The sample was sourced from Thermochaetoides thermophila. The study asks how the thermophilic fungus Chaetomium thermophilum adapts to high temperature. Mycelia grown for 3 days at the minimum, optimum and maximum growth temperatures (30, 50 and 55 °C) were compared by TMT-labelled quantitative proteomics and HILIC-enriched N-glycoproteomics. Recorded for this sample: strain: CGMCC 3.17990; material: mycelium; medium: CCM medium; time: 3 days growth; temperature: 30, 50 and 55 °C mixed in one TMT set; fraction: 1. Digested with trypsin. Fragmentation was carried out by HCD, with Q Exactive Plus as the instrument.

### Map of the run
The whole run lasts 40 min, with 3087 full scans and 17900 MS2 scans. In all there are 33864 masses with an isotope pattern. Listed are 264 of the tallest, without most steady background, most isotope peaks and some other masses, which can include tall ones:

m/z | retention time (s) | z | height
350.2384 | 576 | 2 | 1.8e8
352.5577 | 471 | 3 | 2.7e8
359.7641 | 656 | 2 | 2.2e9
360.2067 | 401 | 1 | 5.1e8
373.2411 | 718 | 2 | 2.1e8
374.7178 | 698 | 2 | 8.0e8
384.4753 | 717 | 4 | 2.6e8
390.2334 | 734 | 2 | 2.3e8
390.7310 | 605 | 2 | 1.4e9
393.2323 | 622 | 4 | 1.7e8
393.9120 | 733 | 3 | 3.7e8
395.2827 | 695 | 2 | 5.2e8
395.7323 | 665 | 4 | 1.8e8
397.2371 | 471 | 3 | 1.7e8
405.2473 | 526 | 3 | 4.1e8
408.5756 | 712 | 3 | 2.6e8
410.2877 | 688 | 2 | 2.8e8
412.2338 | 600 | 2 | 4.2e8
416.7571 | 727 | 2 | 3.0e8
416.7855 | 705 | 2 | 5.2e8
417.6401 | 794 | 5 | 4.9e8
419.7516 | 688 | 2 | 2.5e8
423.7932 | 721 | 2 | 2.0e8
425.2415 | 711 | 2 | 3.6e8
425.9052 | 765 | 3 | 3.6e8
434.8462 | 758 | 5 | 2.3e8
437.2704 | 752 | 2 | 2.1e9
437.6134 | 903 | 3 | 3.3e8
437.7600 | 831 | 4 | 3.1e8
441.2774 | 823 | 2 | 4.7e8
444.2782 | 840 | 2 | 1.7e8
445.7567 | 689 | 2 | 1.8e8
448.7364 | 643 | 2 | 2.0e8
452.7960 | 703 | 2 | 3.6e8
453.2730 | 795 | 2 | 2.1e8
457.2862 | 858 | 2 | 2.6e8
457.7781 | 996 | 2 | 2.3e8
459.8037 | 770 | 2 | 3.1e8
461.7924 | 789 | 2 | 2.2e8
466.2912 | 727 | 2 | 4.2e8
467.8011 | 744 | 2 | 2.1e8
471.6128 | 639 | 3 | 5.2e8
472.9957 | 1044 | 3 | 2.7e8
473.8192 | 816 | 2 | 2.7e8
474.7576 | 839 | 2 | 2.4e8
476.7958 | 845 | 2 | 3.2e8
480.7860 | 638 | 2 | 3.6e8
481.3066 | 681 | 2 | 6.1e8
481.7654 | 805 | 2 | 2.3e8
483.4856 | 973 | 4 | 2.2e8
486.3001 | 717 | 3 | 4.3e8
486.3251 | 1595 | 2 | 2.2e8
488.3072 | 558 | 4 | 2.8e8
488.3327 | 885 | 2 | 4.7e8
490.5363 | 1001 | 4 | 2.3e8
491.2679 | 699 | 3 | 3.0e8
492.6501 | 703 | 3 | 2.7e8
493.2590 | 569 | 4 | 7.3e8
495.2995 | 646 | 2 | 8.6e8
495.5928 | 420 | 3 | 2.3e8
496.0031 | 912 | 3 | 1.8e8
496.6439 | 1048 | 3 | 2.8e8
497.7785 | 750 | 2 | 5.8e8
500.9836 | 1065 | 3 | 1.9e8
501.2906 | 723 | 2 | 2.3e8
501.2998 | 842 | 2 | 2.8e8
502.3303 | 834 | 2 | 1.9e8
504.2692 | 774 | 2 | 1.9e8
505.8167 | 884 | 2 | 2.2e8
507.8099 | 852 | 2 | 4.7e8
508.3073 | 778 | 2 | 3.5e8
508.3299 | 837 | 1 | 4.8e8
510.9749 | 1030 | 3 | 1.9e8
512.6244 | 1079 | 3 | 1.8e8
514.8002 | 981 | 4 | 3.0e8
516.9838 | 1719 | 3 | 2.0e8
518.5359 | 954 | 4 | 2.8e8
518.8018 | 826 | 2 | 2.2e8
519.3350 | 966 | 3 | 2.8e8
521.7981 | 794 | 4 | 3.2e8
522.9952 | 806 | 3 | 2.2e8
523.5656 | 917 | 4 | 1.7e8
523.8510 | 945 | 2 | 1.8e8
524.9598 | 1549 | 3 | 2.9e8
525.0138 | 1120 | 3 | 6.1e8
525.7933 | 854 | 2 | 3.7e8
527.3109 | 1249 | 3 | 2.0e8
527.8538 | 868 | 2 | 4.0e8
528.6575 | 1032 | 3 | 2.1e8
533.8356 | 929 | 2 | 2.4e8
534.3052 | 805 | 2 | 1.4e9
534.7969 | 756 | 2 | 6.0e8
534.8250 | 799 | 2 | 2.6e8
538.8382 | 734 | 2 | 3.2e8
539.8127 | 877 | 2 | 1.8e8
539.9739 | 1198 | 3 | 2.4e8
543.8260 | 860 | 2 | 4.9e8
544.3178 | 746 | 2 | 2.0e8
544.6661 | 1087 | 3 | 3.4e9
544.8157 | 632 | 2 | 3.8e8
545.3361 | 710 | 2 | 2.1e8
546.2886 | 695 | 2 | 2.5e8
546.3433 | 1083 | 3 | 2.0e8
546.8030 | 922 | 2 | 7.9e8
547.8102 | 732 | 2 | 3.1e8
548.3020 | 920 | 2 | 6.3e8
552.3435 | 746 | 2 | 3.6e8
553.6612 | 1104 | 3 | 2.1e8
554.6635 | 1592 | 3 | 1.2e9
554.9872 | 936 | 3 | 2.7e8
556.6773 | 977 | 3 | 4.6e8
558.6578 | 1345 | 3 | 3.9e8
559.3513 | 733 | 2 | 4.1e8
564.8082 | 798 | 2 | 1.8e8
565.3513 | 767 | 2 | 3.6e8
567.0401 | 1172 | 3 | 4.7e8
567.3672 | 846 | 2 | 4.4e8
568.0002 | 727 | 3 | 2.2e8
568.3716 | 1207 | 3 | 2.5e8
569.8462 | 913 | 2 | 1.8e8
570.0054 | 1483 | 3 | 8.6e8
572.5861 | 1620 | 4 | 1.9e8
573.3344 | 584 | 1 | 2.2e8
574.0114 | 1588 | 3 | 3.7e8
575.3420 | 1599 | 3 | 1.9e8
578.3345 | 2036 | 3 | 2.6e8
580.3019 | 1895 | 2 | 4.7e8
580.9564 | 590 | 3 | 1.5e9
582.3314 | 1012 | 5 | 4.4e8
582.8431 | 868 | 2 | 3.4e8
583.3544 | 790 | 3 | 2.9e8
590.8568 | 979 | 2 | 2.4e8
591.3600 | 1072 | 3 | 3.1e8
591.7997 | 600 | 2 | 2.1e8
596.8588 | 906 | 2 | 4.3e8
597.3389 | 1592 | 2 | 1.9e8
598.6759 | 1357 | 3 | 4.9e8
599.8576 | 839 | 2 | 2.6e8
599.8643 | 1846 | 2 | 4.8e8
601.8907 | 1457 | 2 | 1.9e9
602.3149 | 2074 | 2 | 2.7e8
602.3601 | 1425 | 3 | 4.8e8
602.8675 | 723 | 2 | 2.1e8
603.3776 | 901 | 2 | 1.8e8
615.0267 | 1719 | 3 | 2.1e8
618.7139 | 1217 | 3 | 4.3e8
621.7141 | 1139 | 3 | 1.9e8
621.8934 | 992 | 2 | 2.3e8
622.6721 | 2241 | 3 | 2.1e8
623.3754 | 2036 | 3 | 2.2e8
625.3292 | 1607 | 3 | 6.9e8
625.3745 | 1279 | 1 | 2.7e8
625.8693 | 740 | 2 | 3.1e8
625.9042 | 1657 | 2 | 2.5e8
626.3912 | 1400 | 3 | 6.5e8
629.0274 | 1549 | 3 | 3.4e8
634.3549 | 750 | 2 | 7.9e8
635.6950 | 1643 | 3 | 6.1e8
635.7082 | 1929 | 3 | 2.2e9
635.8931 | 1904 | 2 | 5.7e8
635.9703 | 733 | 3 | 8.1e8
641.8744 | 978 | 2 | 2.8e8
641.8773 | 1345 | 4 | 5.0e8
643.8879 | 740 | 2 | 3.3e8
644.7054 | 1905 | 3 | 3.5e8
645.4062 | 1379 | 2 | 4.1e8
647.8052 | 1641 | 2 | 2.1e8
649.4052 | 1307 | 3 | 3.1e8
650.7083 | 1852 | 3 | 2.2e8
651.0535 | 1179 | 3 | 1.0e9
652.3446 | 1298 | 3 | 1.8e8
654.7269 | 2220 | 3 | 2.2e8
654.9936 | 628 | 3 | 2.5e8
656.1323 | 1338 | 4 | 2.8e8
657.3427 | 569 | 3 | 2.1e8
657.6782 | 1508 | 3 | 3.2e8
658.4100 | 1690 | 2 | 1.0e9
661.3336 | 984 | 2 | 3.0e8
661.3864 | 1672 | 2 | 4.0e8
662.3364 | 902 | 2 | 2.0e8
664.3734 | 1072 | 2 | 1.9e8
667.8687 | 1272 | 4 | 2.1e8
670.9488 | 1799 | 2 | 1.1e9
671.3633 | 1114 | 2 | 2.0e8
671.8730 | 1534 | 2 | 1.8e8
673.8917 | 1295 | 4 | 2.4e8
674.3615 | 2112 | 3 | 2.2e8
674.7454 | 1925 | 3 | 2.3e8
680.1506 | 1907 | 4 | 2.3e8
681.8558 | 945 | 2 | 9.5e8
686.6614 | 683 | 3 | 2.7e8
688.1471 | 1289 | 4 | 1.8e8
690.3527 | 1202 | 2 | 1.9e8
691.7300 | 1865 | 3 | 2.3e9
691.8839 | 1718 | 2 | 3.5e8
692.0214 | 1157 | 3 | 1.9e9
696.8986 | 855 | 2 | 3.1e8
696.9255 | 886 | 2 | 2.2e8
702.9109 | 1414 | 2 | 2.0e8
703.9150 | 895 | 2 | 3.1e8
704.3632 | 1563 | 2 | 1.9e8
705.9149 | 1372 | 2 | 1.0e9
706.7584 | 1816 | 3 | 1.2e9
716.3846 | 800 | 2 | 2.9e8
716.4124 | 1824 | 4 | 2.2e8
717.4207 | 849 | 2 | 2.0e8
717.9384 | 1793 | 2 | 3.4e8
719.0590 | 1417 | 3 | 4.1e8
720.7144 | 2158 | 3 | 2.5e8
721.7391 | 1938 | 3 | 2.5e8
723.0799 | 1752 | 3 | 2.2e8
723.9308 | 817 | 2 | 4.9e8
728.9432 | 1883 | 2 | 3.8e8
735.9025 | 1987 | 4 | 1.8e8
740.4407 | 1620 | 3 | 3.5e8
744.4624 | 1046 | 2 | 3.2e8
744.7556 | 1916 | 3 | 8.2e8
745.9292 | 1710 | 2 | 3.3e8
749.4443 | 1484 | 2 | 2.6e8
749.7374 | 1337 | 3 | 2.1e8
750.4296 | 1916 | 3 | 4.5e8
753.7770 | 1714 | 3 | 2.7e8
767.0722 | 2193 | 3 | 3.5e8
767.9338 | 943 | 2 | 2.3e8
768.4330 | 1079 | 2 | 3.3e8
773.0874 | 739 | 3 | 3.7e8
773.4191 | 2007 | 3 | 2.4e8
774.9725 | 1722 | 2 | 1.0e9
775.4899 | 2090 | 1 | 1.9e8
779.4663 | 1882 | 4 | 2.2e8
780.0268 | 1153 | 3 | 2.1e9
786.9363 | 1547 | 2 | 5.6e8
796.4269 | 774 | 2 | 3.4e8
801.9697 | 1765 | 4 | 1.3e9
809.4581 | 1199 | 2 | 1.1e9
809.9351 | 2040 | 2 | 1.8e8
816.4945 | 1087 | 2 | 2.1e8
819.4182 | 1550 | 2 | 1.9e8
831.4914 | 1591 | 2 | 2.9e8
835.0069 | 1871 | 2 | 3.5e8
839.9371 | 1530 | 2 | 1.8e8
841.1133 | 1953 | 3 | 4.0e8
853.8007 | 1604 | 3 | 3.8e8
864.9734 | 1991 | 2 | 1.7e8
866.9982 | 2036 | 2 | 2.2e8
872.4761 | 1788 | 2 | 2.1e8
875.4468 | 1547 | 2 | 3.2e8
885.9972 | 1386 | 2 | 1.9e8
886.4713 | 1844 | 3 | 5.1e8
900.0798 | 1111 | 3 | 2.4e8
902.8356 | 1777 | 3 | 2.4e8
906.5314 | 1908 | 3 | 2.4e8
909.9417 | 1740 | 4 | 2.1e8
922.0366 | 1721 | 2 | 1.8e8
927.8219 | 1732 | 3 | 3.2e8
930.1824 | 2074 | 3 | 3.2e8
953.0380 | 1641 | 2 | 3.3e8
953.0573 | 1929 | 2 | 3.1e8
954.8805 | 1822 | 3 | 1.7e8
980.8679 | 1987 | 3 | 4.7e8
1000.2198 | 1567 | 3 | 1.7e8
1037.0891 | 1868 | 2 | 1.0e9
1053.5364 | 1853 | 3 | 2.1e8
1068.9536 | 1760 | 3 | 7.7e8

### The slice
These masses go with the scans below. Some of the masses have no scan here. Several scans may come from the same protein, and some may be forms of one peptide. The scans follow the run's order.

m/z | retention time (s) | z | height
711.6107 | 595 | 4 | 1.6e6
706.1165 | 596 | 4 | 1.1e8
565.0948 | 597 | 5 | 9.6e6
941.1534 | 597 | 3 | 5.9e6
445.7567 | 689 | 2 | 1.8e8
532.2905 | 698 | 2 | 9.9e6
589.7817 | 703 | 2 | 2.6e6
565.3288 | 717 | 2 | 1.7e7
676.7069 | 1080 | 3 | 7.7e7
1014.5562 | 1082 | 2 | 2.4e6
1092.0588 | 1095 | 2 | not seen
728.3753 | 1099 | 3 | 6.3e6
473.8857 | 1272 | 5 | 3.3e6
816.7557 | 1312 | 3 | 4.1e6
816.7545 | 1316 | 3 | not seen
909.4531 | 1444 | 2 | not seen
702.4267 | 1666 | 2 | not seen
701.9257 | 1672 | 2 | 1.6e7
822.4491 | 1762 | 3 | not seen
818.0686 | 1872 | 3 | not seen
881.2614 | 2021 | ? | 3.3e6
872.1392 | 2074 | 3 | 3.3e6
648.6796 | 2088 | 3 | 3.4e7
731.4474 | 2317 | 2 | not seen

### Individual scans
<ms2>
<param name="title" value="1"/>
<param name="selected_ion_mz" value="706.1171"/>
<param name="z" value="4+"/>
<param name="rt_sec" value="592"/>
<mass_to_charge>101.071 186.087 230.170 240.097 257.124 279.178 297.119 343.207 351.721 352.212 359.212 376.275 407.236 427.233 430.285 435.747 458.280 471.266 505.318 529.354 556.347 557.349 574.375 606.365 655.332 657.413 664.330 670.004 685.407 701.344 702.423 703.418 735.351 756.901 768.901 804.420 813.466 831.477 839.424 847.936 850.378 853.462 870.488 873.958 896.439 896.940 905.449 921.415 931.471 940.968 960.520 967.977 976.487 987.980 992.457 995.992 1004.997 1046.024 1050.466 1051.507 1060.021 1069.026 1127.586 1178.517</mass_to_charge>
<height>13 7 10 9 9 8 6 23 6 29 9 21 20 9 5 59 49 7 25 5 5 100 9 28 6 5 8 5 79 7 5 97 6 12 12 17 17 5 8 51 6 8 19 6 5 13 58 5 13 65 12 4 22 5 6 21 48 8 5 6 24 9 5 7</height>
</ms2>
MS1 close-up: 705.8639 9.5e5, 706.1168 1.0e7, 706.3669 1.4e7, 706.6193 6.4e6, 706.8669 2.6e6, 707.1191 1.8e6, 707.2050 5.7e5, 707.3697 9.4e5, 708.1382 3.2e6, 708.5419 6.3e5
Top candidate: (tmt)-EVVQQGAADSAARPHDEQPTEK(tmt)
Certainty: 99%
Source protein: Oligopeptide transporter protein (CTHT_0074600, G0SI59, Chaetomium thermophilum)
Ion assignments: 376.275 is y1 +K(tmt), 505.318 is y2 +E, 606.365 is y3 +T, 703.418 is y4 +P, 352.212 is y4²⁺, 831.477 is y5 +Q, 960.520 is y6 +E, 655.332 is y9²⁺ +PHD, 768.901 is y11²⁺ +AR, 804.420 is y12²⁺ +A, 847.936 is y13²⁺ +S, 905.449 is y14²⁺ +D, 940.968 is y15²⁺ +A, 976.487 is y16²⁺ +A, 1004.997 is y17²⁺ +G, 1069.026 is y18²⁺ +Q, 359.212 is b1 +(tmt)-E, 458.280 is b2 +V, 557.349 is b3 +V, 685.407 is b4 +Q, 813.466 is b5 +Q, 870.488 is b6 +G, 1127.586 is b9 +AAD, 756.901 is b13²⁺, 873.958 is b15²⁺ +PH, 931.471 is b16²⁺ +D, 995.992 is b17²⁺ +E, 664.330 is b17³⁺, 1060.021 is b18²⁺ +Q, 343.207 is y4-H2O²⁺, 407.236 is y5-H2O²⁺, 839.424 is y13-NH3²⁺, 896.439 is y14-H2O²⁺, 896.940 is y14-NH3²⁺, 967.977 is y16-NH3²⁺, 853.462 is b6-NH3, 1051.507 is b18-NH3²⁺, 430.285 is a2, 529.354 is a3, 657.413 is a4, 186.087 is int. QG, 257.124 is int. QQ, 101.071 is imm. Q, 230.170 is cleaved tag

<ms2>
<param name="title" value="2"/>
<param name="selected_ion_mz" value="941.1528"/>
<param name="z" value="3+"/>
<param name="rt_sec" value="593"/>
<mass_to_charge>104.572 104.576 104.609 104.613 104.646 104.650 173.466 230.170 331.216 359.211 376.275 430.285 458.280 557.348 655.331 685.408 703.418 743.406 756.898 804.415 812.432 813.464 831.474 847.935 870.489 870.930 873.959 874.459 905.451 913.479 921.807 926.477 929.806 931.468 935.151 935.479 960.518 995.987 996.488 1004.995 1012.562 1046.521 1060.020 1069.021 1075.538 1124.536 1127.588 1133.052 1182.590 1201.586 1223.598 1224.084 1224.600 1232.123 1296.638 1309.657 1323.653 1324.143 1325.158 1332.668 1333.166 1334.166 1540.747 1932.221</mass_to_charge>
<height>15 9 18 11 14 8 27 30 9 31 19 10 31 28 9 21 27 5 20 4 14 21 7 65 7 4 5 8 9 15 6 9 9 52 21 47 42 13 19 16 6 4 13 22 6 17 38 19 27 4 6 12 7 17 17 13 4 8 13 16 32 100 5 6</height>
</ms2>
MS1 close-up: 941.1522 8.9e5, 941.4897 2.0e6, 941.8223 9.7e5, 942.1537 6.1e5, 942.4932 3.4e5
The same neutral mass as scan 1, in a different charge state and at about the same time. Shared peaks include scan 1's y5, y6, y9²⁺, y12²⁺, y13²⁺, y14²⁺, y17²⁺ and y18²⁺.
Top candidate: (tmt)-EVVQQGAADSAARPHDEQPTEK(tmt)
Certainty: 99%
Source protein: Oligopeptide transporter protein (CTHT_0074600, G0SI59, Chaetomium thermophilum)
Ion assignments: 376.275 is y1 +K(tmt), 703.418 is y4 +PTE, 831.474 is y5 +Q, 960.518 is y6 +E, 1075.538 is y7 +D, 1309.657 is y9 +PH, 655.331 is y9²⁺, 804.415 is y12²⁺ +AAR, 847.935 is y13²⁺ +S, 905.451 is y14²⁺ +D, 1004.995 is y17²⁺ +GAA, 1069.021 is y18²⁺ +Q, 1133.052 is y19²⁺ +Q, 1182.590 is y20²⁺ +V, 1232.123 is y21²⁺ +V, 359.211 is b1 +(tmt)-E, 458.280 is b2 +V, 557.348 is b3 +V, 685.408 is b4 +Q, 813.464 is b5 +Q, 870.489 is b6 +G, 1012.562 is b8 +AA, 1127.588 is b9 +D, 756.898 is b13²⁺, 873.959 is b15²⁺ +PH, 931.468 is b16²⁺ +D, 995.987 is b17²⁺ +E, 1060.020 is b18²⁺ +Q, 1223.598 is b21²⁺ +PTE, 996.488 is y17-NH3²⁺, 1124.536 is y19-NH3²⁺, 331.216 is a1, 430.285 is a2, 935.151 is precursor-H2O³⁺, 935.479 is precursor-NH3³⁺, 230.170 is cleaved tag, 874.459 is b15²⁺ M+1

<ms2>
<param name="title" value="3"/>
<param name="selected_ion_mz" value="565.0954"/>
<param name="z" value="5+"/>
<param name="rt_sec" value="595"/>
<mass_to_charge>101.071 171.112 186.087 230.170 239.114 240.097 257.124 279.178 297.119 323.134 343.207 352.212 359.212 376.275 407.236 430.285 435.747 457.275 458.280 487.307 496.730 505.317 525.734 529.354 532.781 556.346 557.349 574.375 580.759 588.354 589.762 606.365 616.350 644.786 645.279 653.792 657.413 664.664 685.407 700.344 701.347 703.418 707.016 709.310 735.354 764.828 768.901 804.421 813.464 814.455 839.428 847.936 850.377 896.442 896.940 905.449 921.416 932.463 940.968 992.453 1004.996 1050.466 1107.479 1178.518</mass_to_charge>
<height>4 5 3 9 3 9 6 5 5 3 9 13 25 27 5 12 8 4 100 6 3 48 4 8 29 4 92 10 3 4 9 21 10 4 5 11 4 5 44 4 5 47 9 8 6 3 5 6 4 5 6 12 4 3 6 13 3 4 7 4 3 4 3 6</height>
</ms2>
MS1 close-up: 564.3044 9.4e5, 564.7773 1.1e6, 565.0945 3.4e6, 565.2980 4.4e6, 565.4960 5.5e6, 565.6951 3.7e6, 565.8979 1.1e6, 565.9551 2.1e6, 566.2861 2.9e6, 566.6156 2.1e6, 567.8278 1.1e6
Same neutral mass as scan 1, at another charge and at about the same time. The peaks in common include that scan's y4, y4²⁺, y11²⁺, y12²⁺, y13²⁺, y14²⁺, y15²⁺ and y17²⁺.
Top candidate: (tmt)-EVVQQGAADSAARPHDEQPTEK(tmt)
Certainty: 99%
Source protein: Oligopeptide transporter protein (CTHT_0074600, G0SI59, Chaetomium thermophilum)
Ion assignments: 376.275 is y1 +K(tmt), 505.317 is y2 +E, 606.365 is y3 +T, 703.418 is y4 +P, 352.212 is y4²⁺, 768.901 is y11²⁺, 804.421 is y12²⁺ +A, 847.936 is y13²⁺ +S, 905.449 is y14²⁺ +D, 940.968 is y15²⁺ +A, 1004.996 is y17²⁺ +GA, 359.212 is b1 +(tmt)-E, 458.280 is b2 +V, 557.349 is b3 +V, 685.407 is b4 +Q, 813.464 is b5 +Q, 707.016 is b18³⁺, 487.307 is y2-H2O, 588.354 is y3-H2O, 343.207 is y4-H2O²⁺, 814.455 is y5-NH3, 407.236 is y5-H2O²⁺, 839.428 is y13-NH3²⁺, 896.442 is y14-H2O²⁺, 896.940 is y14-NH3²⁺, 932.463 is y15-NH3²⁺, 430.285 is a2, 529.354 is a3, 657.413 is a4, 186.087 is int. QG, 257.124 is int. QQ, 101.071 is imm. Q, 230.170 is cleaved tag

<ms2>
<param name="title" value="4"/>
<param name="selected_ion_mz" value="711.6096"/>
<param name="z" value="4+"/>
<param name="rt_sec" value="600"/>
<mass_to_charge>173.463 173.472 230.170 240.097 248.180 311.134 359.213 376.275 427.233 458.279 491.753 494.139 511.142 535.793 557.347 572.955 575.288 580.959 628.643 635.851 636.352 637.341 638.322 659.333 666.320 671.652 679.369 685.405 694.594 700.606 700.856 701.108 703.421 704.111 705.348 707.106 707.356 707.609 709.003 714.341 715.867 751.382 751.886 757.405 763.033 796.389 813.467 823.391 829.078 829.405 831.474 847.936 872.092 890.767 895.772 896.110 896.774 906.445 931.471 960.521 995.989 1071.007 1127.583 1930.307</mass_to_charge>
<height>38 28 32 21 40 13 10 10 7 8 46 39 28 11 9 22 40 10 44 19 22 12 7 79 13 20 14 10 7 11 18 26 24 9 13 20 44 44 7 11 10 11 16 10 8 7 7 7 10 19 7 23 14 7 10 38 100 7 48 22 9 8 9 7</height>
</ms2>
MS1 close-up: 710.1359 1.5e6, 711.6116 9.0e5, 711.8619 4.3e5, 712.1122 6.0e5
Against scan 3, this peptide measures about 21.97 Da heavier. Recurring here: that scan's b1, b2, b3, b4, b5, y1 and y4. Moved by the same mass, divided by the ion's charge: that scan's b18³⁺ to 714.341.
Top candidate: (tmt)-EVVQQGAADSAARPHDEQPTEK(tmt) + a sodium ion in place of a proton (+21.982 Da) (site open)
Certainty: 90%
Source protein: Oligopeptide transporter protein (CTHT_0074600, G0SI59, Chaetomium thermophilum)
Ion assignments: 376.275 is y1 +K(tmt), 703.421 is y4 +PTE, 831.474 is y5 +Q, 491.753 is y6²⁺ +E(na), 666.320 is y9²⁺ +PHD, 572.955 is y13³⁺, 763.033 is y19³⁺, 829.078 is y21³⁺ +VV, 359.213 is b1 +(tmt)-E, 458.279 is b2 +V, 557.347 is b3 +V, 685.405 is b4 +Q, 813.467 is b5 +Q, 1127.583 is b9, 931.471 is b16²⁺, 671.652 is b17³⁺ +E(na), 1071.007 is b18²⁺ +Q, 714.341 is b18³⁺, 823.391 is b21³⁺ +PTE, 707.106 is precursor-H2O⁴⁺, 707.356 is precursor-NH3⁴⁺, 230.170 is cleaved tag, 707.609 is precursor-NH3⁴⁺ M+1, 829.405 is y21³⁺ M+1

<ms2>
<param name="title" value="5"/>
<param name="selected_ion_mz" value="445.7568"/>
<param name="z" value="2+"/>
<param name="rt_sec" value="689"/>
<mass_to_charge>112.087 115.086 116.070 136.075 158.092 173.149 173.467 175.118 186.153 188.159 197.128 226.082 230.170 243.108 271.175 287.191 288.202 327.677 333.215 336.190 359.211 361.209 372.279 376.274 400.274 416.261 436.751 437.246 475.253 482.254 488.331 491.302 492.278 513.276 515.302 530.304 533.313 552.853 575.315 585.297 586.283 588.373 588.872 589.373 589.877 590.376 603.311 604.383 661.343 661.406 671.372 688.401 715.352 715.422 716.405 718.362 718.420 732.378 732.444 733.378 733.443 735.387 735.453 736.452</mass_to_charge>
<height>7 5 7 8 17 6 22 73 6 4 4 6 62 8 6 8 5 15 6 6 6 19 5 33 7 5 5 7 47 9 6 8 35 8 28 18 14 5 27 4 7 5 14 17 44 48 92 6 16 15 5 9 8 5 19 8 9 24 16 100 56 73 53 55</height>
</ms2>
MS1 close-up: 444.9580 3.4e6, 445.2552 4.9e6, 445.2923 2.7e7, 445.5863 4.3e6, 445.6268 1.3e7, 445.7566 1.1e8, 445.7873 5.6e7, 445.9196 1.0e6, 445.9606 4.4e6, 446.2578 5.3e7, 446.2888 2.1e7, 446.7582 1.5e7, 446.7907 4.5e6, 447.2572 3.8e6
Top candidate: no peptide assigned

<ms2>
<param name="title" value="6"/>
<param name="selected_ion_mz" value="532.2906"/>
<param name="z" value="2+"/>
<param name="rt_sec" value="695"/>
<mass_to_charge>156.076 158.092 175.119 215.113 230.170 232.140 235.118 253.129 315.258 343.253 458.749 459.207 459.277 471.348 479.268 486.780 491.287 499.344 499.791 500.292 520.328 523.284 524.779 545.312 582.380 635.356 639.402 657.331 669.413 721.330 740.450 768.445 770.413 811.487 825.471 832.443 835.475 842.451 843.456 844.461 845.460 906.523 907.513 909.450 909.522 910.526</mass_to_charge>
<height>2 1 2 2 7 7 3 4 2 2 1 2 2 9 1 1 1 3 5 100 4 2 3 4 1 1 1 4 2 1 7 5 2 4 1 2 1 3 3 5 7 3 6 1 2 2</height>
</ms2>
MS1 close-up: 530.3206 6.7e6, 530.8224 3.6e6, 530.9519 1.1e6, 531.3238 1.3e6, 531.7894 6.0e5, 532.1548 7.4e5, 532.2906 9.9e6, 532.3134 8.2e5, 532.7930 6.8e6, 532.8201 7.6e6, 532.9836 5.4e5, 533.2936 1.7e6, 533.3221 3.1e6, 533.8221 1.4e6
Top candidate: (tmt)-LGVM(ox)GEGR
Certainty: 90%
Source protein: Oligopeptide transporter protein (CTHT_0074600, G0SI59, Chaetomium thermophilum)
Ion assignments: 175.119 is y1 +R, 232.140 is y2 +G, 721.330 is y7, 343.253 is b1 +(tmt)-L, 499.344 is b3 +GV, 832.443 is b6 +M(ox)GE, 158.092 is y1-NH3, 215.113 is y2-NH3, 657.331 is y7-CH4SO, 582.380 is b4-CH4SO, 639.402 is b5-CH4SO, 768.445 is b6-CH4SO, 825.471 is b7-CH4SO, 315.258 is a1, 471.348 is a3, 500.292 is precursor-CH4SO²⁺, 523.284 is precursor-H2O²⁺, 230.170 is cleaved tag

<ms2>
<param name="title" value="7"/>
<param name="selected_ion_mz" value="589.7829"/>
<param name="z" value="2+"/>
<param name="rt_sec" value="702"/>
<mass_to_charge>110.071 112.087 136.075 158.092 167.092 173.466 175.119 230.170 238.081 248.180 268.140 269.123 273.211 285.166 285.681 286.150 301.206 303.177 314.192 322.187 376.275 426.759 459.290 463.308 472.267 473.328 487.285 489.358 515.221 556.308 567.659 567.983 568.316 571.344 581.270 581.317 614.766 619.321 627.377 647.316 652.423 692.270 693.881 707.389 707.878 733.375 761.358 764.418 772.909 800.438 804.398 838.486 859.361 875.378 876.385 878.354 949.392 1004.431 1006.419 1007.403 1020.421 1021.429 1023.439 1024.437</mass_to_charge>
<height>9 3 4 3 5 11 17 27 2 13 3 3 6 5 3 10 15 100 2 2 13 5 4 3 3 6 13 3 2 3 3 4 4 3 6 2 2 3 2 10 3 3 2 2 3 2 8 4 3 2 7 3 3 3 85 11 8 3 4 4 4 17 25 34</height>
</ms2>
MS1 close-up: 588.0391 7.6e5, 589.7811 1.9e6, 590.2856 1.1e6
Top candidate: (tmt)-AWC(cam)NDQR
Certainty: 99%
Source protein: DUF7707 domain-containing protein (CTHT_0056530, G0SCA5, Chaetomium thermophilum)
Ion assignments: 175.119 is y1 +R, 303.177 is y2 +Q, 692.270 is y5 +C(cam)ND, 878.354 is y6 +W, 301.206 is b1 +(tmt)-A, 487.285 is b2 +W, 647.316 is b3 +C(cam), 761.358 is b4 +N, 876.385 is b5 +D, 158.092 is y1-NH3, 285.166 is y2-H2O, 286.150 is y2-NH3, 515.221 is y4-NH3, 859.361 is b5-NH3, 273.211 is a1, 459.290 is a2, 619.321 is a3, 581.270 is precursor-NH3²⁺, 112.087 is imm. R-NH3, 230.170 is cleaved tag

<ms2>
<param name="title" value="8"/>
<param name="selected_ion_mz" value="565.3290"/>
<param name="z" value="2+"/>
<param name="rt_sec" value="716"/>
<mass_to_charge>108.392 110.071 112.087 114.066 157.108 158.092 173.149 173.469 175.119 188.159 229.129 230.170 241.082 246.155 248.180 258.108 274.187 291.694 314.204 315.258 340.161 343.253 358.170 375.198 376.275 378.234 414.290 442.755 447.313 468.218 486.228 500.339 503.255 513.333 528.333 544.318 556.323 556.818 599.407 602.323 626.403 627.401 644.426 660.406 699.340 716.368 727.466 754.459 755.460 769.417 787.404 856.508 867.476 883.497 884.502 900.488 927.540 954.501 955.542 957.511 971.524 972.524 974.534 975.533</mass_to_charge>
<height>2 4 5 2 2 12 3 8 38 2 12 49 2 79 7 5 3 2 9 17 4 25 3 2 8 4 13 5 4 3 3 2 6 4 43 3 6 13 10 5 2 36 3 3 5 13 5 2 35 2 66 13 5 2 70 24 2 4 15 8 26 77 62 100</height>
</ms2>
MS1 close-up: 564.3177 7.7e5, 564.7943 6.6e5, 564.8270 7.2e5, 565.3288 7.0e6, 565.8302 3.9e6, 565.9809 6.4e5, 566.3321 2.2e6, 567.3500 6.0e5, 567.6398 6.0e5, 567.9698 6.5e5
Top candidate: (tmt)-IANVQEAR
Certainty: 99%
Source protein: Galactokinase (CTHT_0031320, G0S4K4, Chaetomium thermophilum)
Ion assignments: 175.119 is y1 +R, 246.155 is y2 +A, 375.198 is y3 +E, 503.255 is y4 +Q, 602.323 is y5 +V, 716.368 is y6 +N, 787.404 is y7 +A, 343.253 is b1 +(tmt)-I, 414.290 is b2 +A, 528.333 is b3 +N, 627.401 is b4 +V, 755.460 is b5 +Q, 884.502 is b6 +E, 955.542 is b7 +A, 157.108 is y1-H2O, 158.092 is y1-NH3, 229.129 is y2-NH3, 358.170 is y3-NH3, 486.228 is y4-NH3, 699.340 is y6-NH3, 867.476 is b6-NH3, 315.258 is a1, 500.339 is a3, 599.407 is a4, 727.466 is a5, 856.508 is a6, 927.540 is a7, 556.323 is precursor-H2O²⁺, 556.818 is precursor-NH3²⁺, 258.108 is int. QE, 112.087 is imm. R-NH3, 230.170 is cleaved tag

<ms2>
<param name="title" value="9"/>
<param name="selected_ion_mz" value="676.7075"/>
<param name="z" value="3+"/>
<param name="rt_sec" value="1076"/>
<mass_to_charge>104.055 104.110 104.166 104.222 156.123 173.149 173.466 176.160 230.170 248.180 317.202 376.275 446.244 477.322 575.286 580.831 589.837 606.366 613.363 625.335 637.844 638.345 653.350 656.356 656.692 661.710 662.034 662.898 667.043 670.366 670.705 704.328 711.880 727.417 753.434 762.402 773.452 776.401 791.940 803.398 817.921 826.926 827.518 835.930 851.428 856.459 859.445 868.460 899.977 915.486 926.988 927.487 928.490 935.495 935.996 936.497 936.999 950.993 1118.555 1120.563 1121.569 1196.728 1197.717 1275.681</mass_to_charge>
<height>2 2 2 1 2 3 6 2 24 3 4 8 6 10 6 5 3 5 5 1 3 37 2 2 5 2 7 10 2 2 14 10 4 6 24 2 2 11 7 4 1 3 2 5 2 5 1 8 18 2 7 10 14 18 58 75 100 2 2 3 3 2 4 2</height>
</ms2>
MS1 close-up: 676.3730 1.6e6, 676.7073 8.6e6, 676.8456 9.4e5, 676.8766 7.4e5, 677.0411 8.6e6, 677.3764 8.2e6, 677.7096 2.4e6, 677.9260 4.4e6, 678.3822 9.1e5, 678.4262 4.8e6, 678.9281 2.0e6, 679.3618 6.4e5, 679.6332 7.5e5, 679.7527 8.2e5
Top candidate: (tmt)-SEEEVK(tmt)DFETK(tmt)
Certainty: 99%
Source protein: Translationally-controlled tumor protein homolog (CTHT_0070020, G0SHH3, Chaetomium thermophilum)
Ion assignments: 376.275 is y1 +K(tmt), 477.322 is y2 +T, 606.366 is y3 +E, 753.434 is y4 +F, 868.460 is y5 +D, 613.363 is y6²⁺ +K(tmt), 662.898 is y7²⁺ +V, 727.417 is y8²⁺ +E, 791.940 is y9²⁺ +E, 856.459 is y10²⁺ +E, 317.202 is b1 +(tmt)-S, 446.244 is b2 +E, 575.286 is b3 +E, 704.328 is b4 +E, 803.398 is b5 +V, 580.831 is b6²⁺ +K(tmt), 1275.681 is b7 +D, 638.345 is b7²⁺, 711.880 is b8²⁺ +F, 776.401 is b9²⁺ +E, 826.926 is b10²⁺ +T, 851.428 is y5-NH3, 817.921 is b10-H2O²⁺, 670.705 is precursor-H2O³⁺, 230.170 is cleaved tag

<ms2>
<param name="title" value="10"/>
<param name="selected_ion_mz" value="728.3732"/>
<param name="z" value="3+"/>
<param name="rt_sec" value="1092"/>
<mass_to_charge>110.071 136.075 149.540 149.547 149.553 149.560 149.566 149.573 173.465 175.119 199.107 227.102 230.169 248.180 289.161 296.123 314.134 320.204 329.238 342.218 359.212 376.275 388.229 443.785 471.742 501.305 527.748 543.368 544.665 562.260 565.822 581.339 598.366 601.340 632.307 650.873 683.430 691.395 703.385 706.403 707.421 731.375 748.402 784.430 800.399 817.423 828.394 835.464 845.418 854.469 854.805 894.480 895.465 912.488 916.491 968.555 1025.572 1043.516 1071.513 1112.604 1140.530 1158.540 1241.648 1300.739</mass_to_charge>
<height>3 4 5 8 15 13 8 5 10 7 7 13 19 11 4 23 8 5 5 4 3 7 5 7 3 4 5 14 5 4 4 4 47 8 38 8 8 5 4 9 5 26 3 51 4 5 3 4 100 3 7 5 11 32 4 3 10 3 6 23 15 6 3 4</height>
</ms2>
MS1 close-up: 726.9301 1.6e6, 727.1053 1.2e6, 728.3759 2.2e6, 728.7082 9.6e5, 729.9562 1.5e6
Top candidate: (tmt)-ETGDVNPESIQGEPIVNR
Certainty: 99%
Source protein: Mitochondrial carrier protein rim2-like protein (CTHT_0011570, G0S0X4, Chaetomium thermophilum)
Ion assignments: 175.119 is y1 +R, 289.161 is y2 +N, 388.229 is y3 +V, 598.366 is y5 +PI, 784.430 is y7 +GE, 912.488 is y8 +Q, 1025.572 is y9 +I, 1112.604 is y10 +S, 1241.648 is y11 +E, 359.212 is b1 +(tmt)-E, 632.307 is b4 +TGD, 731.375 is b5 +V, 845.418 is b6 +N, 1071.513 is b8 +PE, 1158.540 is b9 +S, 581.339 is y5-NH3, 894.480 is y8-H2O, 895.465 is y8-NH3, 828.394 is b6-NH3, 1140.530 is b9-H2O, 703.385 is a5, 817.423 is a6, 1043.516 is a8, 199.107 is int. PE-CO, 227.102 is int. PE, 296.123 is int. PES-H2O, 314.134 is int. PES, 230.169 is cleaved tag

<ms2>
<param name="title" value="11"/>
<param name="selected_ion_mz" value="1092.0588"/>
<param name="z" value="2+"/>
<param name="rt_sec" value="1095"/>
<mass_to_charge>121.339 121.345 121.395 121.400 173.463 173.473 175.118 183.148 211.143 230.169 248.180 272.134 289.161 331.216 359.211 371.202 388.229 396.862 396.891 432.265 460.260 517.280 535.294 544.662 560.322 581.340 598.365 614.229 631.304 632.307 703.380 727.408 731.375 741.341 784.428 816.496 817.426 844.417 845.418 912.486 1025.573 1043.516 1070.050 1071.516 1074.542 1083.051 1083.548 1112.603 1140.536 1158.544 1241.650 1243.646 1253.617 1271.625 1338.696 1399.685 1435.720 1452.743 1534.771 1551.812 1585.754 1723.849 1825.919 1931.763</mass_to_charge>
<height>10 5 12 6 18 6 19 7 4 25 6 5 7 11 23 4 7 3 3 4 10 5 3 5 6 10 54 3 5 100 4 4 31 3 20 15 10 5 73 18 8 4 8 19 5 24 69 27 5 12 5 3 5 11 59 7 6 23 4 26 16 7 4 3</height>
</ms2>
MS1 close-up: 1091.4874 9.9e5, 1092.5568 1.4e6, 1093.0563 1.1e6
Same neutral mass as scan 10, at another charge and at about the same time. Recurring here: that scan's y2, y3, y5, y7, y8, y9, y10 and y11.
Top candidate: (tmt)-ETGDVNPESIQGEPIVNR
Certainty: 99%
Source protein: Mitochondrial carrier protein rim2-like protein (CTHT_0011570, G0S0X4, Chaetomium thermophilum)
Ion assignments: 175.118 is y1 +R, 289.161 is y2 +N, 388.229 is y3 +V, 598.365 is y5 +PI, 727.408 is y6 +E, 784.428 is y7 +G, 912.486 is y8 +Q, 1025.573 is y9 +I, 1112.603 is y10 +S, 1241.650 is y11 +E, 1338.696 is y12 +P, 1452.743 is y13 +N, 1551.812 is y14 +V, 1723.849 is y16 +GD, 359.211 is b1 +(tmt)-E, 460.260 is b2 +T, 517.280 is b3 +G, 632.307 is b4 +D, 731.375 is b5 +V, 845.418 is b6 +N, 1071.516 is b8 +PE, 1158.544 is b9 +S, 1271.625 is b10 +I, 1399.685 is b11 +Q, 1585.754 is b13 +GE, 272.134 is y2-NH3, 371.202 is y3-NH3, 581.340 is y5-NH3, 1435.720 is y13-NH3, 1534.771 is y14-NH3, 1140.536 is b9-H2O, 1253.617 is b10-H2O, 331.216 is a1, 432.265 is a2, 703.380 is a5, 817.426 is a6, 1043.516 is a8, 1083.051 is precursor-H2O²⁺, 1083.548 is precursor-NH3²⁺, 183.148 is int. PI-CO, 211.143 is int. PI, 230.169 is cleaved tag

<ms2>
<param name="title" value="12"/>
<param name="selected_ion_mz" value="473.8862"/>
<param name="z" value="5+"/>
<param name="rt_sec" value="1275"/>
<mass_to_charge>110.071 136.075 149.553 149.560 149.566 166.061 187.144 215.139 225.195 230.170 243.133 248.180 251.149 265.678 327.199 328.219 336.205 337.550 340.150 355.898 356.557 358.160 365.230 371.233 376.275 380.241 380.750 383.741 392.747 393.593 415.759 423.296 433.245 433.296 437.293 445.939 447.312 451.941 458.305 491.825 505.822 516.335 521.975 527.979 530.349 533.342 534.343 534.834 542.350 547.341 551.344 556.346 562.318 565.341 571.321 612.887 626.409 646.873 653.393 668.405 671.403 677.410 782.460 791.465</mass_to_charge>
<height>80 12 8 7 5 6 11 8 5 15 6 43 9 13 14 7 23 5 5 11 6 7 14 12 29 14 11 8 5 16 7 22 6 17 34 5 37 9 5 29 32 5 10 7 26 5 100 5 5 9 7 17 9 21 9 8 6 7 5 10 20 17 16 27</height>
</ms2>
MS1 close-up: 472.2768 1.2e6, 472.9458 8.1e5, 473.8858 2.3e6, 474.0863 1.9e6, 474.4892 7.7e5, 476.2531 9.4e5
Top candidate: unknown

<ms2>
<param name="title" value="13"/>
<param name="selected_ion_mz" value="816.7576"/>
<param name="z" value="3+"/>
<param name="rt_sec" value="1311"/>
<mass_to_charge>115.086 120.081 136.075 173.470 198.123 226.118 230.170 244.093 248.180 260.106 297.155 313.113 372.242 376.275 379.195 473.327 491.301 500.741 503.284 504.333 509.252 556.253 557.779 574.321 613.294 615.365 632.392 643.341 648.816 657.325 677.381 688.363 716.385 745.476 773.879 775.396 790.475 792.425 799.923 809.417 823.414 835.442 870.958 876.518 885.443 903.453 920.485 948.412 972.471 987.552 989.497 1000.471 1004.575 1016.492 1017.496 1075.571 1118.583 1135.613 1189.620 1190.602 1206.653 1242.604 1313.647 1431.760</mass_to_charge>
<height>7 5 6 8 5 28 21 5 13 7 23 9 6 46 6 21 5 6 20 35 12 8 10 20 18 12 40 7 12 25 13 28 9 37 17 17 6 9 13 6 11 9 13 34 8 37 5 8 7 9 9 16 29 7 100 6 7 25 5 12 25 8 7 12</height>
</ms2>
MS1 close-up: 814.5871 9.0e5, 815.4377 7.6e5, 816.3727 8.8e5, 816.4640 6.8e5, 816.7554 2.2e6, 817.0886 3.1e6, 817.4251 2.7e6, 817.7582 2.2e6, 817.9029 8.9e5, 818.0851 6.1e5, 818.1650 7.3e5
Top candidate: (tmt)-AAMANSQNPQAMQMLQQK(tmt)
Certainty: 99%
Source protein: LisH domain-containing protein (CTHT_0047260, G0S9V0, Chaetomium thermophilum)
Ion assignments: 376.275 is y1 +K(tmt), 504.333 is y2 +Q, 632.392 is y3 +Q, 745.476 is y4 +L, 876.518 is y5 +M, 1004.575 is y6 +Q, 1135.613 is y7 +M, 1206.653 is y8 +A, 1431.760 is y10 +PQ, 716.385 is y10²⁺, 372.242 is b2 +(tmt)-AA, 503.284 is b3 +M, 574.321 is b4 +A, 688.363 is b5 +N, 775.396 is b6 +S, 903.453 is b7 +Q, 1017.496 is b8 +N, 1242.604 is b10 +PQ, 1313.647 is b11 +A, 615.365 is y3-NH3, 987.552 is y6-NH3, 1118.583 is y7-NH3, 1189.620 is y8-NH3, 885.443 is b7-H2O, 1000.471 is b8-NH3, 989.497 is a8, 198.123 is int. PQ-CO, 226.118 is int. PQ, 260.106 is int. MQ, 297.155 is int. PQA, 556.253 is int. PQAMQ, 230.170 is cleaved tag

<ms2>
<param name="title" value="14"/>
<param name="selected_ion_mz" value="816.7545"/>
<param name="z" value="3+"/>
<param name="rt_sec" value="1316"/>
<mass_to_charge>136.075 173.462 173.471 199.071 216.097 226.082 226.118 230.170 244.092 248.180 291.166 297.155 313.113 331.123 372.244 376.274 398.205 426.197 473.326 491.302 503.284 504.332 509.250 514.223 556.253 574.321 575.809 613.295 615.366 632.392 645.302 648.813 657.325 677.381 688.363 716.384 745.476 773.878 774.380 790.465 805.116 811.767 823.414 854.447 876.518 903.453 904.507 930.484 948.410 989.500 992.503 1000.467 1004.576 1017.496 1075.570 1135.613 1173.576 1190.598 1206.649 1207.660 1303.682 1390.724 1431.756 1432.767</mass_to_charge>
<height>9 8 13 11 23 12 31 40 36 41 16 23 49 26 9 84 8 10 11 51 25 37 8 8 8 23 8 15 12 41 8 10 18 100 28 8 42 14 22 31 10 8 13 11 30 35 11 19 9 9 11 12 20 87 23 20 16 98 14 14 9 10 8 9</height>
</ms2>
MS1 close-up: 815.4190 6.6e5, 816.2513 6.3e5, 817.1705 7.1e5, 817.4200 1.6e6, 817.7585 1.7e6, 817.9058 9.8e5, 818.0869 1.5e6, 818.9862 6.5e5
Same precursor as scan 13 and at about the same time. Recurring here: that scan's y3, y4, y5, y6, y7, y8, y10 and y10²⁺.
Top candidate: (tmt)-AAMANSQNPQAMQMLQQK(tmt)
Certainty: 99%
Source protein: LisH domain-containing protein (CTHT_0047260, G0S9V0, Chaetomium thermophilum)
Ion assignments: 376.274 is y1 +K(tmt), 504.332 is y2 +Q, 632.392 is y3 +Q, 745.476 is y4 +L, 876.518 is y5 +M, 1004.576 is y6 +Q, 1135.613 is y7 +M, 1206.649 is y8 +A, 1431.756 is y10 +PQ, 716.384 is y10²⁺, 372.244 is b2 +(tmt)-AA, 503.284 is b3 +M, 574.321 is b4 +A, 688.363 is b5 +N, 903.453 is b7 +SQ, 1017.496 is b8 +N, 615.366 is y3-NH3, 1000.467 is b8-NH3, 989.500 is a8, 297.155 is int. PQA, 556.253 is int. PQAMQ, 230.170 is cleaved tag, 1207.660 is y8 M+1, 1432.767 is y10 M+1

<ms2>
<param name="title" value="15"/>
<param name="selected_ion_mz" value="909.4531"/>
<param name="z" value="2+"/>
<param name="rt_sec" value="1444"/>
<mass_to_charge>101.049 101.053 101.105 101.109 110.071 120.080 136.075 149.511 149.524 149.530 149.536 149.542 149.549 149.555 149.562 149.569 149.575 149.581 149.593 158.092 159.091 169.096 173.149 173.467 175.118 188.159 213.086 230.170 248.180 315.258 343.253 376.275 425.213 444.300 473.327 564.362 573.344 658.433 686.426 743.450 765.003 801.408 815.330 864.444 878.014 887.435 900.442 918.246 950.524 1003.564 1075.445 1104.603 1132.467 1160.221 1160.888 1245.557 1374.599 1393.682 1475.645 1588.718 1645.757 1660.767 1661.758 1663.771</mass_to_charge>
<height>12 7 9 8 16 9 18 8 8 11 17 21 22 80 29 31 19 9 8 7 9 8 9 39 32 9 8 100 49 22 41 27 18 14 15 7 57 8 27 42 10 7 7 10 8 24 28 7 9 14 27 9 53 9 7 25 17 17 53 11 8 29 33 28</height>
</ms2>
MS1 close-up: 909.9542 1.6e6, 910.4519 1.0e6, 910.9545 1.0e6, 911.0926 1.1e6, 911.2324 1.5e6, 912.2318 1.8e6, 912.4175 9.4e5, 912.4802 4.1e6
Top candidate: (tmt)-LTELGPYTC(cam)EYSR
Certainty: 99%
Source protein: U three protein 7 (CTHT_0002210, G0RZ99, Chaetomium thermophilum)
Ion assignments: 175.118 is y1 +R, 425.213 is y3 +YS, 815.330 is y6 +TC(cam)E, 1075.445 is y8 +PY, 1132.467 is y9 +G, 1245.557 is y10 +L, 1374.599 is y11 +E, 1475.645 is y12 +T, 343.253 is b1 +(tmt)-L, 444.300 is b2 +T, 573.344 is b3 +E, 686.426 is b4 +L, 743.450 is b5 +G, 1003.564 is b7 +PY, 1104.603 is b8 +T, 1393.682 is b10 +C(cam)E, 158.092 is y1-NH3, 315.258 is a1, 658.433 is a4, 900.442 is precursor-H2O²⁺, 136.075 is imm. Y, 230.170 is cleaved tag

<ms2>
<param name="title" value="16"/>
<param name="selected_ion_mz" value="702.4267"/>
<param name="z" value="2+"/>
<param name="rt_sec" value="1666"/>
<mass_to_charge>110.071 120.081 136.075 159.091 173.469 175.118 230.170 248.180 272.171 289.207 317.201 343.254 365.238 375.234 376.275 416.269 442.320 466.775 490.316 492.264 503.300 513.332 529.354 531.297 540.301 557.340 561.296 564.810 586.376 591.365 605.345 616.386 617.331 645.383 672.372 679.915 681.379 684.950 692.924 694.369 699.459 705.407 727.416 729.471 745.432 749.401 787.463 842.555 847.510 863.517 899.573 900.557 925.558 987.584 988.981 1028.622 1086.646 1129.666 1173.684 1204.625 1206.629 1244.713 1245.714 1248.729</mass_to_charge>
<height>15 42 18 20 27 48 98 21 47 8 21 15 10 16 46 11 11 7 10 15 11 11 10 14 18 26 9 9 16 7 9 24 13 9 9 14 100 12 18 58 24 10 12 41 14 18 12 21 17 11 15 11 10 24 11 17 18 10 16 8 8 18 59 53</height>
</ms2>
Top candidate: (tmt)-SVSLLLGETVR via the M+1 peak
Certainty: 99%
Source protein: Sulfate adenylyltransferase (MET3, G0S120, Chaetomium thermophilum)
Ion assignments: 175.118 is y1 +R, 375.234 is y3 +TV, 561.296 is y5 +GE, 787.463 is y7 +LL, 900.557 is y8 +L, 987.584 is y9 +S, 1086.646 is y10 +V, 317.201 is b1 +(tmt)-S, 416.269 is b2 +V, 503.300 is b3 +S, 616.386 is b4 +L, 729.471 is b5 +L, 842.555 is b6 +L, 899.573 is b7 +G, 1028.622 is b8 +E, 1129.666 is b9 +T, 289.207 is a1, 692.924 is precursor-H2O²⁺, 230.170 is cleaved tag

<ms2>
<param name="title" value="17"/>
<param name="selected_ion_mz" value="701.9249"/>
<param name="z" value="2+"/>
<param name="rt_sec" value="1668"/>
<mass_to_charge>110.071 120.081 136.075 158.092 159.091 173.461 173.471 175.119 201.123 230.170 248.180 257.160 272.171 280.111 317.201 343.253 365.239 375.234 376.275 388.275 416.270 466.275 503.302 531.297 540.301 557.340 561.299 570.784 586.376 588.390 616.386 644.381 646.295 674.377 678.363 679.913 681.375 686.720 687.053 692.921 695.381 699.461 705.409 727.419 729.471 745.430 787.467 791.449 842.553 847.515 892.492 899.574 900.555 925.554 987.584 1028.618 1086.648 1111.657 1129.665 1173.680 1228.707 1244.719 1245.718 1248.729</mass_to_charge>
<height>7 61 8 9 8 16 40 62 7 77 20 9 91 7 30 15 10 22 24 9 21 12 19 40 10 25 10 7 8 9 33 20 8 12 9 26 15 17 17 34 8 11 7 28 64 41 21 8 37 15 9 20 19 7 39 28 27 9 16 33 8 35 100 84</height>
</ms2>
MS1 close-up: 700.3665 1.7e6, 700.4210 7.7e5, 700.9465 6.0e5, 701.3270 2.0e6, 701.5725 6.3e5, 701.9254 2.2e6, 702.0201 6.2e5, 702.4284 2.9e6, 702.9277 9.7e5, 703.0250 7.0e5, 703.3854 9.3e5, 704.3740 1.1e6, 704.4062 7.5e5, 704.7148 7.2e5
Top candidate: (tmt)-SVSLLLGETVR
Certainty: 99%
Source protein: Sulfate adenylyltransferase (MET3, G0S120, Chaetomium thermophilum)
Ion assignments: 175.119 is y1 +R, 375.234 is y3 +TV, 561.299 is y5 +GE, 674.377 is y6 +L, 787.467 is y7 +L, 900.555 is y8 +L, 987.584 is y9 +S, 1086.648 is y10 +V, 317.201 is b1 +(tmt)-S, 416.270 is b2 +V, 503.302 is b3 +S, 616.386 is b4 +L, 729.471 is b5 +L, 842.553 is b6 +L, 899.574 is b7 +G, 1028.618 is b8 +E, 1129.665 is b9 +T, 158.092 is y1-NH3, 257.160 is y2-NH3, 1111.657 is b9-H2O, 388.275 is a2, 588.390 is a4, 692.921 is precursor-H2O²⁺, 230.170 is cleaved tag

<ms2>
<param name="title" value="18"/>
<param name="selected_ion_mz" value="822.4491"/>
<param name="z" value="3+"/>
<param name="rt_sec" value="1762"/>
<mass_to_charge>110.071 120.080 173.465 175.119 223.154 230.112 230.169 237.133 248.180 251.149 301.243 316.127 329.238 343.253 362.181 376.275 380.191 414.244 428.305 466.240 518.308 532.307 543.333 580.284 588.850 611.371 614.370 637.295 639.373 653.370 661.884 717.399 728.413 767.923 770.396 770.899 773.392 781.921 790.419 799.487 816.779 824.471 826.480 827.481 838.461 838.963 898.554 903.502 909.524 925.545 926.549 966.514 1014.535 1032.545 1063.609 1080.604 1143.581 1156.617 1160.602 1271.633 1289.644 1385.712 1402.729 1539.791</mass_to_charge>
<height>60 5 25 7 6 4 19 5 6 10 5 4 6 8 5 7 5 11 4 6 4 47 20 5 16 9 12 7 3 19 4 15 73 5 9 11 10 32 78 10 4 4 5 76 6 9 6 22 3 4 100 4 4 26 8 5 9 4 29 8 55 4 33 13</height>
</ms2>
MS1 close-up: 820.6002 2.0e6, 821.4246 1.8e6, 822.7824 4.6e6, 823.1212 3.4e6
Top candidate: (tmt)-VVDANVVHLEQEIPLNGSFR
Certainty: 99%
Source protein: Phenol 2-monooxygenase-like protein (CTHT_0016100, G0S261, Chaetomium thermophilum)
Ion assignments: 175.119 is y1 +R, 466.240 is y4 +GSF, 580.284 is y5 +N, 790.419 is y7 +PL, 903.502 is y8 +I, 1032.545 is y9 +E, 1160.602 is y10 +Q, 1289.644 is y11 +E, 1402.729 is y12 +L, 1539.791 is y13 +H, 770.396 is y13²⁺, 329.238 is b1 +(tmt)-V, 428.305 is b2 +V, 543.333 is b3 +D, 614.370 is b4 +A, 728.413 is b5 +N, 827.481 is b6 +V, 926.549 is b7 +V, 1063.609 is b8 +H, 532.307 is b8²⁺, 588.850 is b9²⁺ +L, 653.370 is b10²⁺ +E, 717.399 is b11²⁺ +Q, 781.921 is b12²⁺ +E, 838.461 is b13²⁺ +I, 773.392 is y7-NH3, 1014.535 is y9-H2O, 1143.581 is y10-NH3, 1271.633 is y11-H2O, 1385.712 is y12-NH3, 909.524 is b7-NH3, 301.243 is a1, 799.487 is a6, 898.554 is a7, 816.779 is precursor-NH3³⁺, 223.154 is int. HL-CO, 237.133 is int. VH, 251.149 is int. HL, 362.181 is int. HLE-H2O, 380.191 is int. HLE, 110.071 is imm. H, 120.080 is imm. F, 230.169 is cleaved tag, 770.899 is y13²⁺ M+1, 838.963 is b13²⁺ M+1

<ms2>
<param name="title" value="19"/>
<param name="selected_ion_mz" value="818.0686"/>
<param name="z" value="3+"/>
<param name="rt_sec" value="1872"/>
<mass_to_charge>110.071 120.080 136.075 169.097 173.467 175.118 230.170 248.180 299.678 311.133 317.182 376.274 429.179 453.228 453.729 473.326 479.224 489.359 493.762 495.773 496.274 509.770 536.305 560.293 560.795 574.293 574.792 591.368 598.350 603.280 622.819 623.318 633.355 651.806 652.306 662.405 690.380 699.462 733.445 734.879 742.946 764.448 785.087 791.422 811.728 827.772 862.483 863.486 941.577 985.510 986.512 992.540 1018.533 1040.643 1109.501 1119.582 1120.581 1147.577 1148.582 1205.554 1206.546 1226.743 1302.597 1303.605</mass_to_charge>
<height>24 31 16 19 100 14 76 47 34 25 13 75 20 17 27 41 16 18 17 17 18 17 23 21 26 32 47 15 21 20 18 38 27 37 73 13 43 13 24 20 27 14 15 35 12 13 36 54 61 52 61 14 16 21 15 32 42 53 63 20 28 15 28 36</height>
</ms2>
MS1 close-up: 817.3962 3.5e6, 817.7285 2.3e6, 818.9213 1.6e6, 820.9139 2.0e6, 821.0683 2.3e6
Top candidate: no confident match

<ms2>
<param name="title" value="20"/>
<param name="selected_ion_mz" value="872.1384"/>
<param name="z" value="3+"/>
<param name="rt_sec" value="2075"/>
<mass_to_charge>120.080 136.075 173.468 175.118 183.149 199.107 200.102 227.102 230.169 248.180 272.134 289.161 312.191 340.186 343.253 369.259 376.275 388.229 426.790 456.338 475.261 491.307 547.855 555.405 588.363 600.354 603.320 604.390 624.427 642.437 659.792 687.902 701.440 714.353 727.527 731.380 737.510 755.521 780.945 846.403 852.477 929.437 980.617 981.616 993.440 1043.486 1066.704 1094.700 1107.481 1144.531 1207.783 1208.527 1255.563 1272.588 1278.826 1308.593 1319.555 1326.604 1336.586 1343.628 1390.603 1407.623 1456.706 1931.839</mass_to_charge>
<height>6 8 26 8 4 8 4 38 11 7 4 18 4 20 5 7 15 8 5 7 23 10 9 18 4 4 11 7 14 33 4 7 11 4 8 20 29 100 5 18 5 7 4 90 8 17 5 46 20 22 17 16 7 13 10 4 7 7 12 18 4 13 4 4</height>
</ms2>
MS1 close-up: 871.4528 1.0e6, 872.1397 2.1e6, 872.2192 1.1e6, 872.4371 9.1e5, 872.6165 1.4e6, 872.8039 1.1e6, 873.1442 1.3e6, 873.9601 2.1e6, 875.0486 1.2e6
Top candidate: (tmt)-LLVSLPELIAQTNM(ox)DQQSVNR
Certainty: 99%
Source protein: Chromatin modification-related protein EAF3 (CTHT_0015930, G0S244, Chaetomium thermophilum)
Ion assignments: 175.118 is y1 +R, 289.161 is y2 +N, 388.229 is y3 +V, 475.261 is y4 +S, 603.320 is y5 +Q, 731.380 is y6 +Q, 846.403 is y7 +D, 993.440 is y8 +M(ox), 1107.481 is y9 +N, 1208.527 is y10 +T, 1336.586 is y11 +Q, 1407.623 is y12 +A, 343.253 is b1 +(tmt)-L, 456.338 is b2 +L, 555.405 is b3 +V, 642.437 is b4 +S, 755.521 is b5 +L, 981.616 is b7 +PE, 1094.700 is b8 +L, 1207.783 is b9 +I, 1278.826 is b10 +A, 272.134 is y2-NH3, 714.353 is y6-NH3, 929.437 is y8-CH4SO, 1043.486 is y9-CH4SO, 1144.531 is y10-CH4SO, 1272.588 is y11-CH4SO, 1319.555 is y11-NH3, 659.792 is y11-H2O²⁺, 1343.628 is y12-CH4SO, 1390.603 is y12-NH3, 1456.706 is y13-CH4SO, 624.427 is b4-H2O, 737.510 is b5-H2O, 727.527 is a5, 1066.704 is a8, 199.107 is int. PE-CO, 200.102 is int. AQ, 227.102 is int. PE, 340.186 is int. LPE, 230.169 is cleaved tag

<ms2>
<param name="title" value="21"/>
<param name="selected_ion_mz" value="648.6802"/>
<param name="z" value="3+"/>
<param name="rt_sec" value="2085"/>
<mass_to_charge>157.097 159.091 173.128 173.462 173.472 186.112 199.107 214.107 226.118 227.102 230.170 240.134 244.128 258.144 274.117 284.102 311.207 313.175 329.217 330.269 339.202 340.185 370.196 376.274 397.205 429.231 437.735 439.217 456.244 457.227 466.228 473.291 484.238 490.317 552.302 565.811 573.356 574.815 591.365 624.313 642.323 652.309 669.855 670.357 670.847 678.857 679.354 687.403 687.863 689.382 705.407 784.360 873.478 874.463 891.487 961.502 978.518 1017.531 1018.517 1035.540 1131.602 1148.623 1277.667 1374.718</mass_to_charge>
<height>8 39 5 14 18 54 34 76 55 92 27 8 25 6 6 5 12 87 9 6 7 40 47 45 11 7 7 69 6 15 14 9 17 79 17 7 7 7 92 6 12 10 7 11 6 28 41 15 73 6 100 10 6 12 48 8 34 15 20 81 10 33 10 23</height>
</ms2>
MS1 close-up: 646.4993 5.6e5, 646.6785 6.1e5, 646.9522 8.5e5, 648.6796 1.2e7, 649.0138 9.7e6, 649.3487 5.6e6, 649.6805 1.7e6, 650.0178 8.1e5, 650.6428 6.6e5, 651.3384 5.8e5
Top candidate: no peptide assigned

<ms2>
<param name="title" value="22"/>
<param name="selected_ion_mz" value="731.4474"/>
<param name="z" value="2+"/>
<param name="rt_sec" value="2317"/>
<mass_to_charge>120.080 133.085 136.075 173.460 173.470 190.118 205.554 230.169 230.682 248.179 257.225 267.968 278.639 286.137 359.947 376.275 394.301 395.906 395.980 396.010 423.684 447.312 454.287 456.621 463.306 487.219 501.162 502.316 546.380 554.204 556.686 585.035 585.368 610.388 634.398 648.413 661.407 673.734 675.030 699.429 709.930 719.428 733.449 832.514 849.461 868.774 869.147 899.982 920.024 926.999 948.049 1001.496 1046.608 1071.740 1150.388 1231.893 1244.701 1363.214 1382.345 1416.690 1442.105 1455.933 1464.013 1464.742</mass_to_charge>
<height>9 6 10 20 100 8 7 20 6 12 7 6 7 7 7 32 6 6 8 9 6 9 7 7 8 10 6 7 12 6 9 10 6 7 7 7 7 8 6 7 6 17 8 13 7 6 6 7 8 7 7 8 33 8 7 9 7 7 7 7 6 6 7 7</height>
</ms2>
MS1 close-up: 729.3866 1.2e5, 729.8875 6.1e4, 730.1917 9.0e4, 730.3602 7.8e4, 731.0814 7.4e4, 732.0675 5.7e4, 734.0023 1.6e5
Top candidate: not identified

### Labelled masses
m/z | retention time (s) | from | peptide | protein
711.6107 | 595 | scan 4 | (tmt)-EVVQQGAADSAARPHDEQPTEK(tmt) with a sodium ion in place of a proton (+21.982 Da); the site is not settled | Oligopeptide transporter protein (G0SI59)
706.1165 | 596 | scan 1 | (tmt)-EVVQQGAADSAARPHDEQPTEK(tmt) | Oligopeptide transporter protein (G0SI59)
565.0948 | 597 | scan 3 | (tmt)-EVVQQGAADSAARPHDEQPTEK(tmt) | Oligopeptide transporter protein (G0SI59)
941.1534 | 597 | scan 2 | (tmt)-EVVQQGAADSAARPHDEQPTEK(tmt) | Oligopeptide transporter protein (G0SI59)
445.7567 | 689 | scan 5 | unlabelled | -
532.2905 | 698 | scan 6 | (tmt)-LGVM(ox)GEGR | Oligopeptide transporter protein (G0SI59)
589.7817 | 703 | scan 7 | (tmt)-AWC(cam)NDQR | DUF7707 domain-containing protein (G0SCA5)
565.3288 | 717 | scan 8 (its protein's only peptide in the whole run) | (tmt)-IANVQEAR | Galactokinase (G0S4K4) (rests on one peptide)
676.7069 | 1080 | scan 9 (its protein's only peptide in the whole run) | (tmt)-SEEEVK(tmt)DFETK(tmt) | Translationally-controlled tumor protein homolog (G0SHH3) (rests on one peptide)
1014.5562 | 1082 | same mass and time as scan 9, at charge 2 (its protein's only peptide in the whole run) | (tmt)-SEEEVK(tmt)DFETK(tmt) | Translationally-controlled tumor protein homolog (G0SHH3) (rests on one peptide)
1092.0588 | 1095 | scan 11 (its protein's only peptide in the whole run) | (tmt)-ETGDVNPESIQGEPIVNR | Mitochondrial carrier protein rim2-like protein (G0S0X4) (rests on one peptide)
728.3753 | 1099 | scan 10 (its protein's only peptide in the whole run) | (tmt)-ETGDVNPESIQGEPIVNR | Mitochondrial carrier protein rim2-like protein (G0S0X4) (rests on one peptide)
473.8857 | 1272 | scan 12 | unlabelled | -
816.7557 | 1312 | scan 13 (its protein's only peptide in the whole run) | (tmt)-AAMANSQNPQAMQMLQQK(tmt) | LisH domain-containing protein (G0S9V0) (rests on one peptide)
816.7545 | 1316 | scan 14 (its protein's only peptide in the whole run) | (tmt)-AAMANSQNPQAMQMLQQK(tmt) | LisH domain-containing protein (G0S9V0) (rests on one peptide)
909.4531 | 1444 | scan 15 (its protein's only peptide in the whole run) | (tmt)-LTELGPYTC(cam)EYSR | U three protein 7 (G0RZ99) (rests on one peptide)
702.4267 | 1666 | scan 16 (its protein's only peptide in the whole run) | (tmt)-SVSLLLGETVR via the M+1 peak | MET3 (rests on one peptide)
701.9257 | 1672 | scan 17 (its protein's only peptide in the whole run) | (tmt)-SVSLLLGETVR | MET3 (rests on one peptide)
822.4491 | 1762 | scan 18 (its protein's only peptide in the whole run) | (tmt)-VVDANVVHLEQEIPLNGSFR | Phenol 2-monooxygenase-like protein (G0S261) (rests on one peptide)
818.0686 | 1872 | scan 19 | unlabelled | -
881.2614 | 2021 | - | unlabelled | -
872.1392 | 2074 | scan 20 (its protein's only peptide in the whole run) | (tmt)-LLVSLPELIAQTNM(ox)DQQSVNR | Chromatin modification-related protein EAF3 (G0S244) (rests on one peptide)
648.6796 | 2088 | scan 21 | unlabelled | -
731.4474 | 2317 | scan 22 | unlabelled | -

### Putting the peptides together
- Scans 1, 2, 3, 4 and 6: 2 peptides of Oligopeptide transporter protein (CTHT_0074600, G0SI59, Chaetomium thermophilum). These scans cover residues 5-26 and 160-167 of its 745 residues.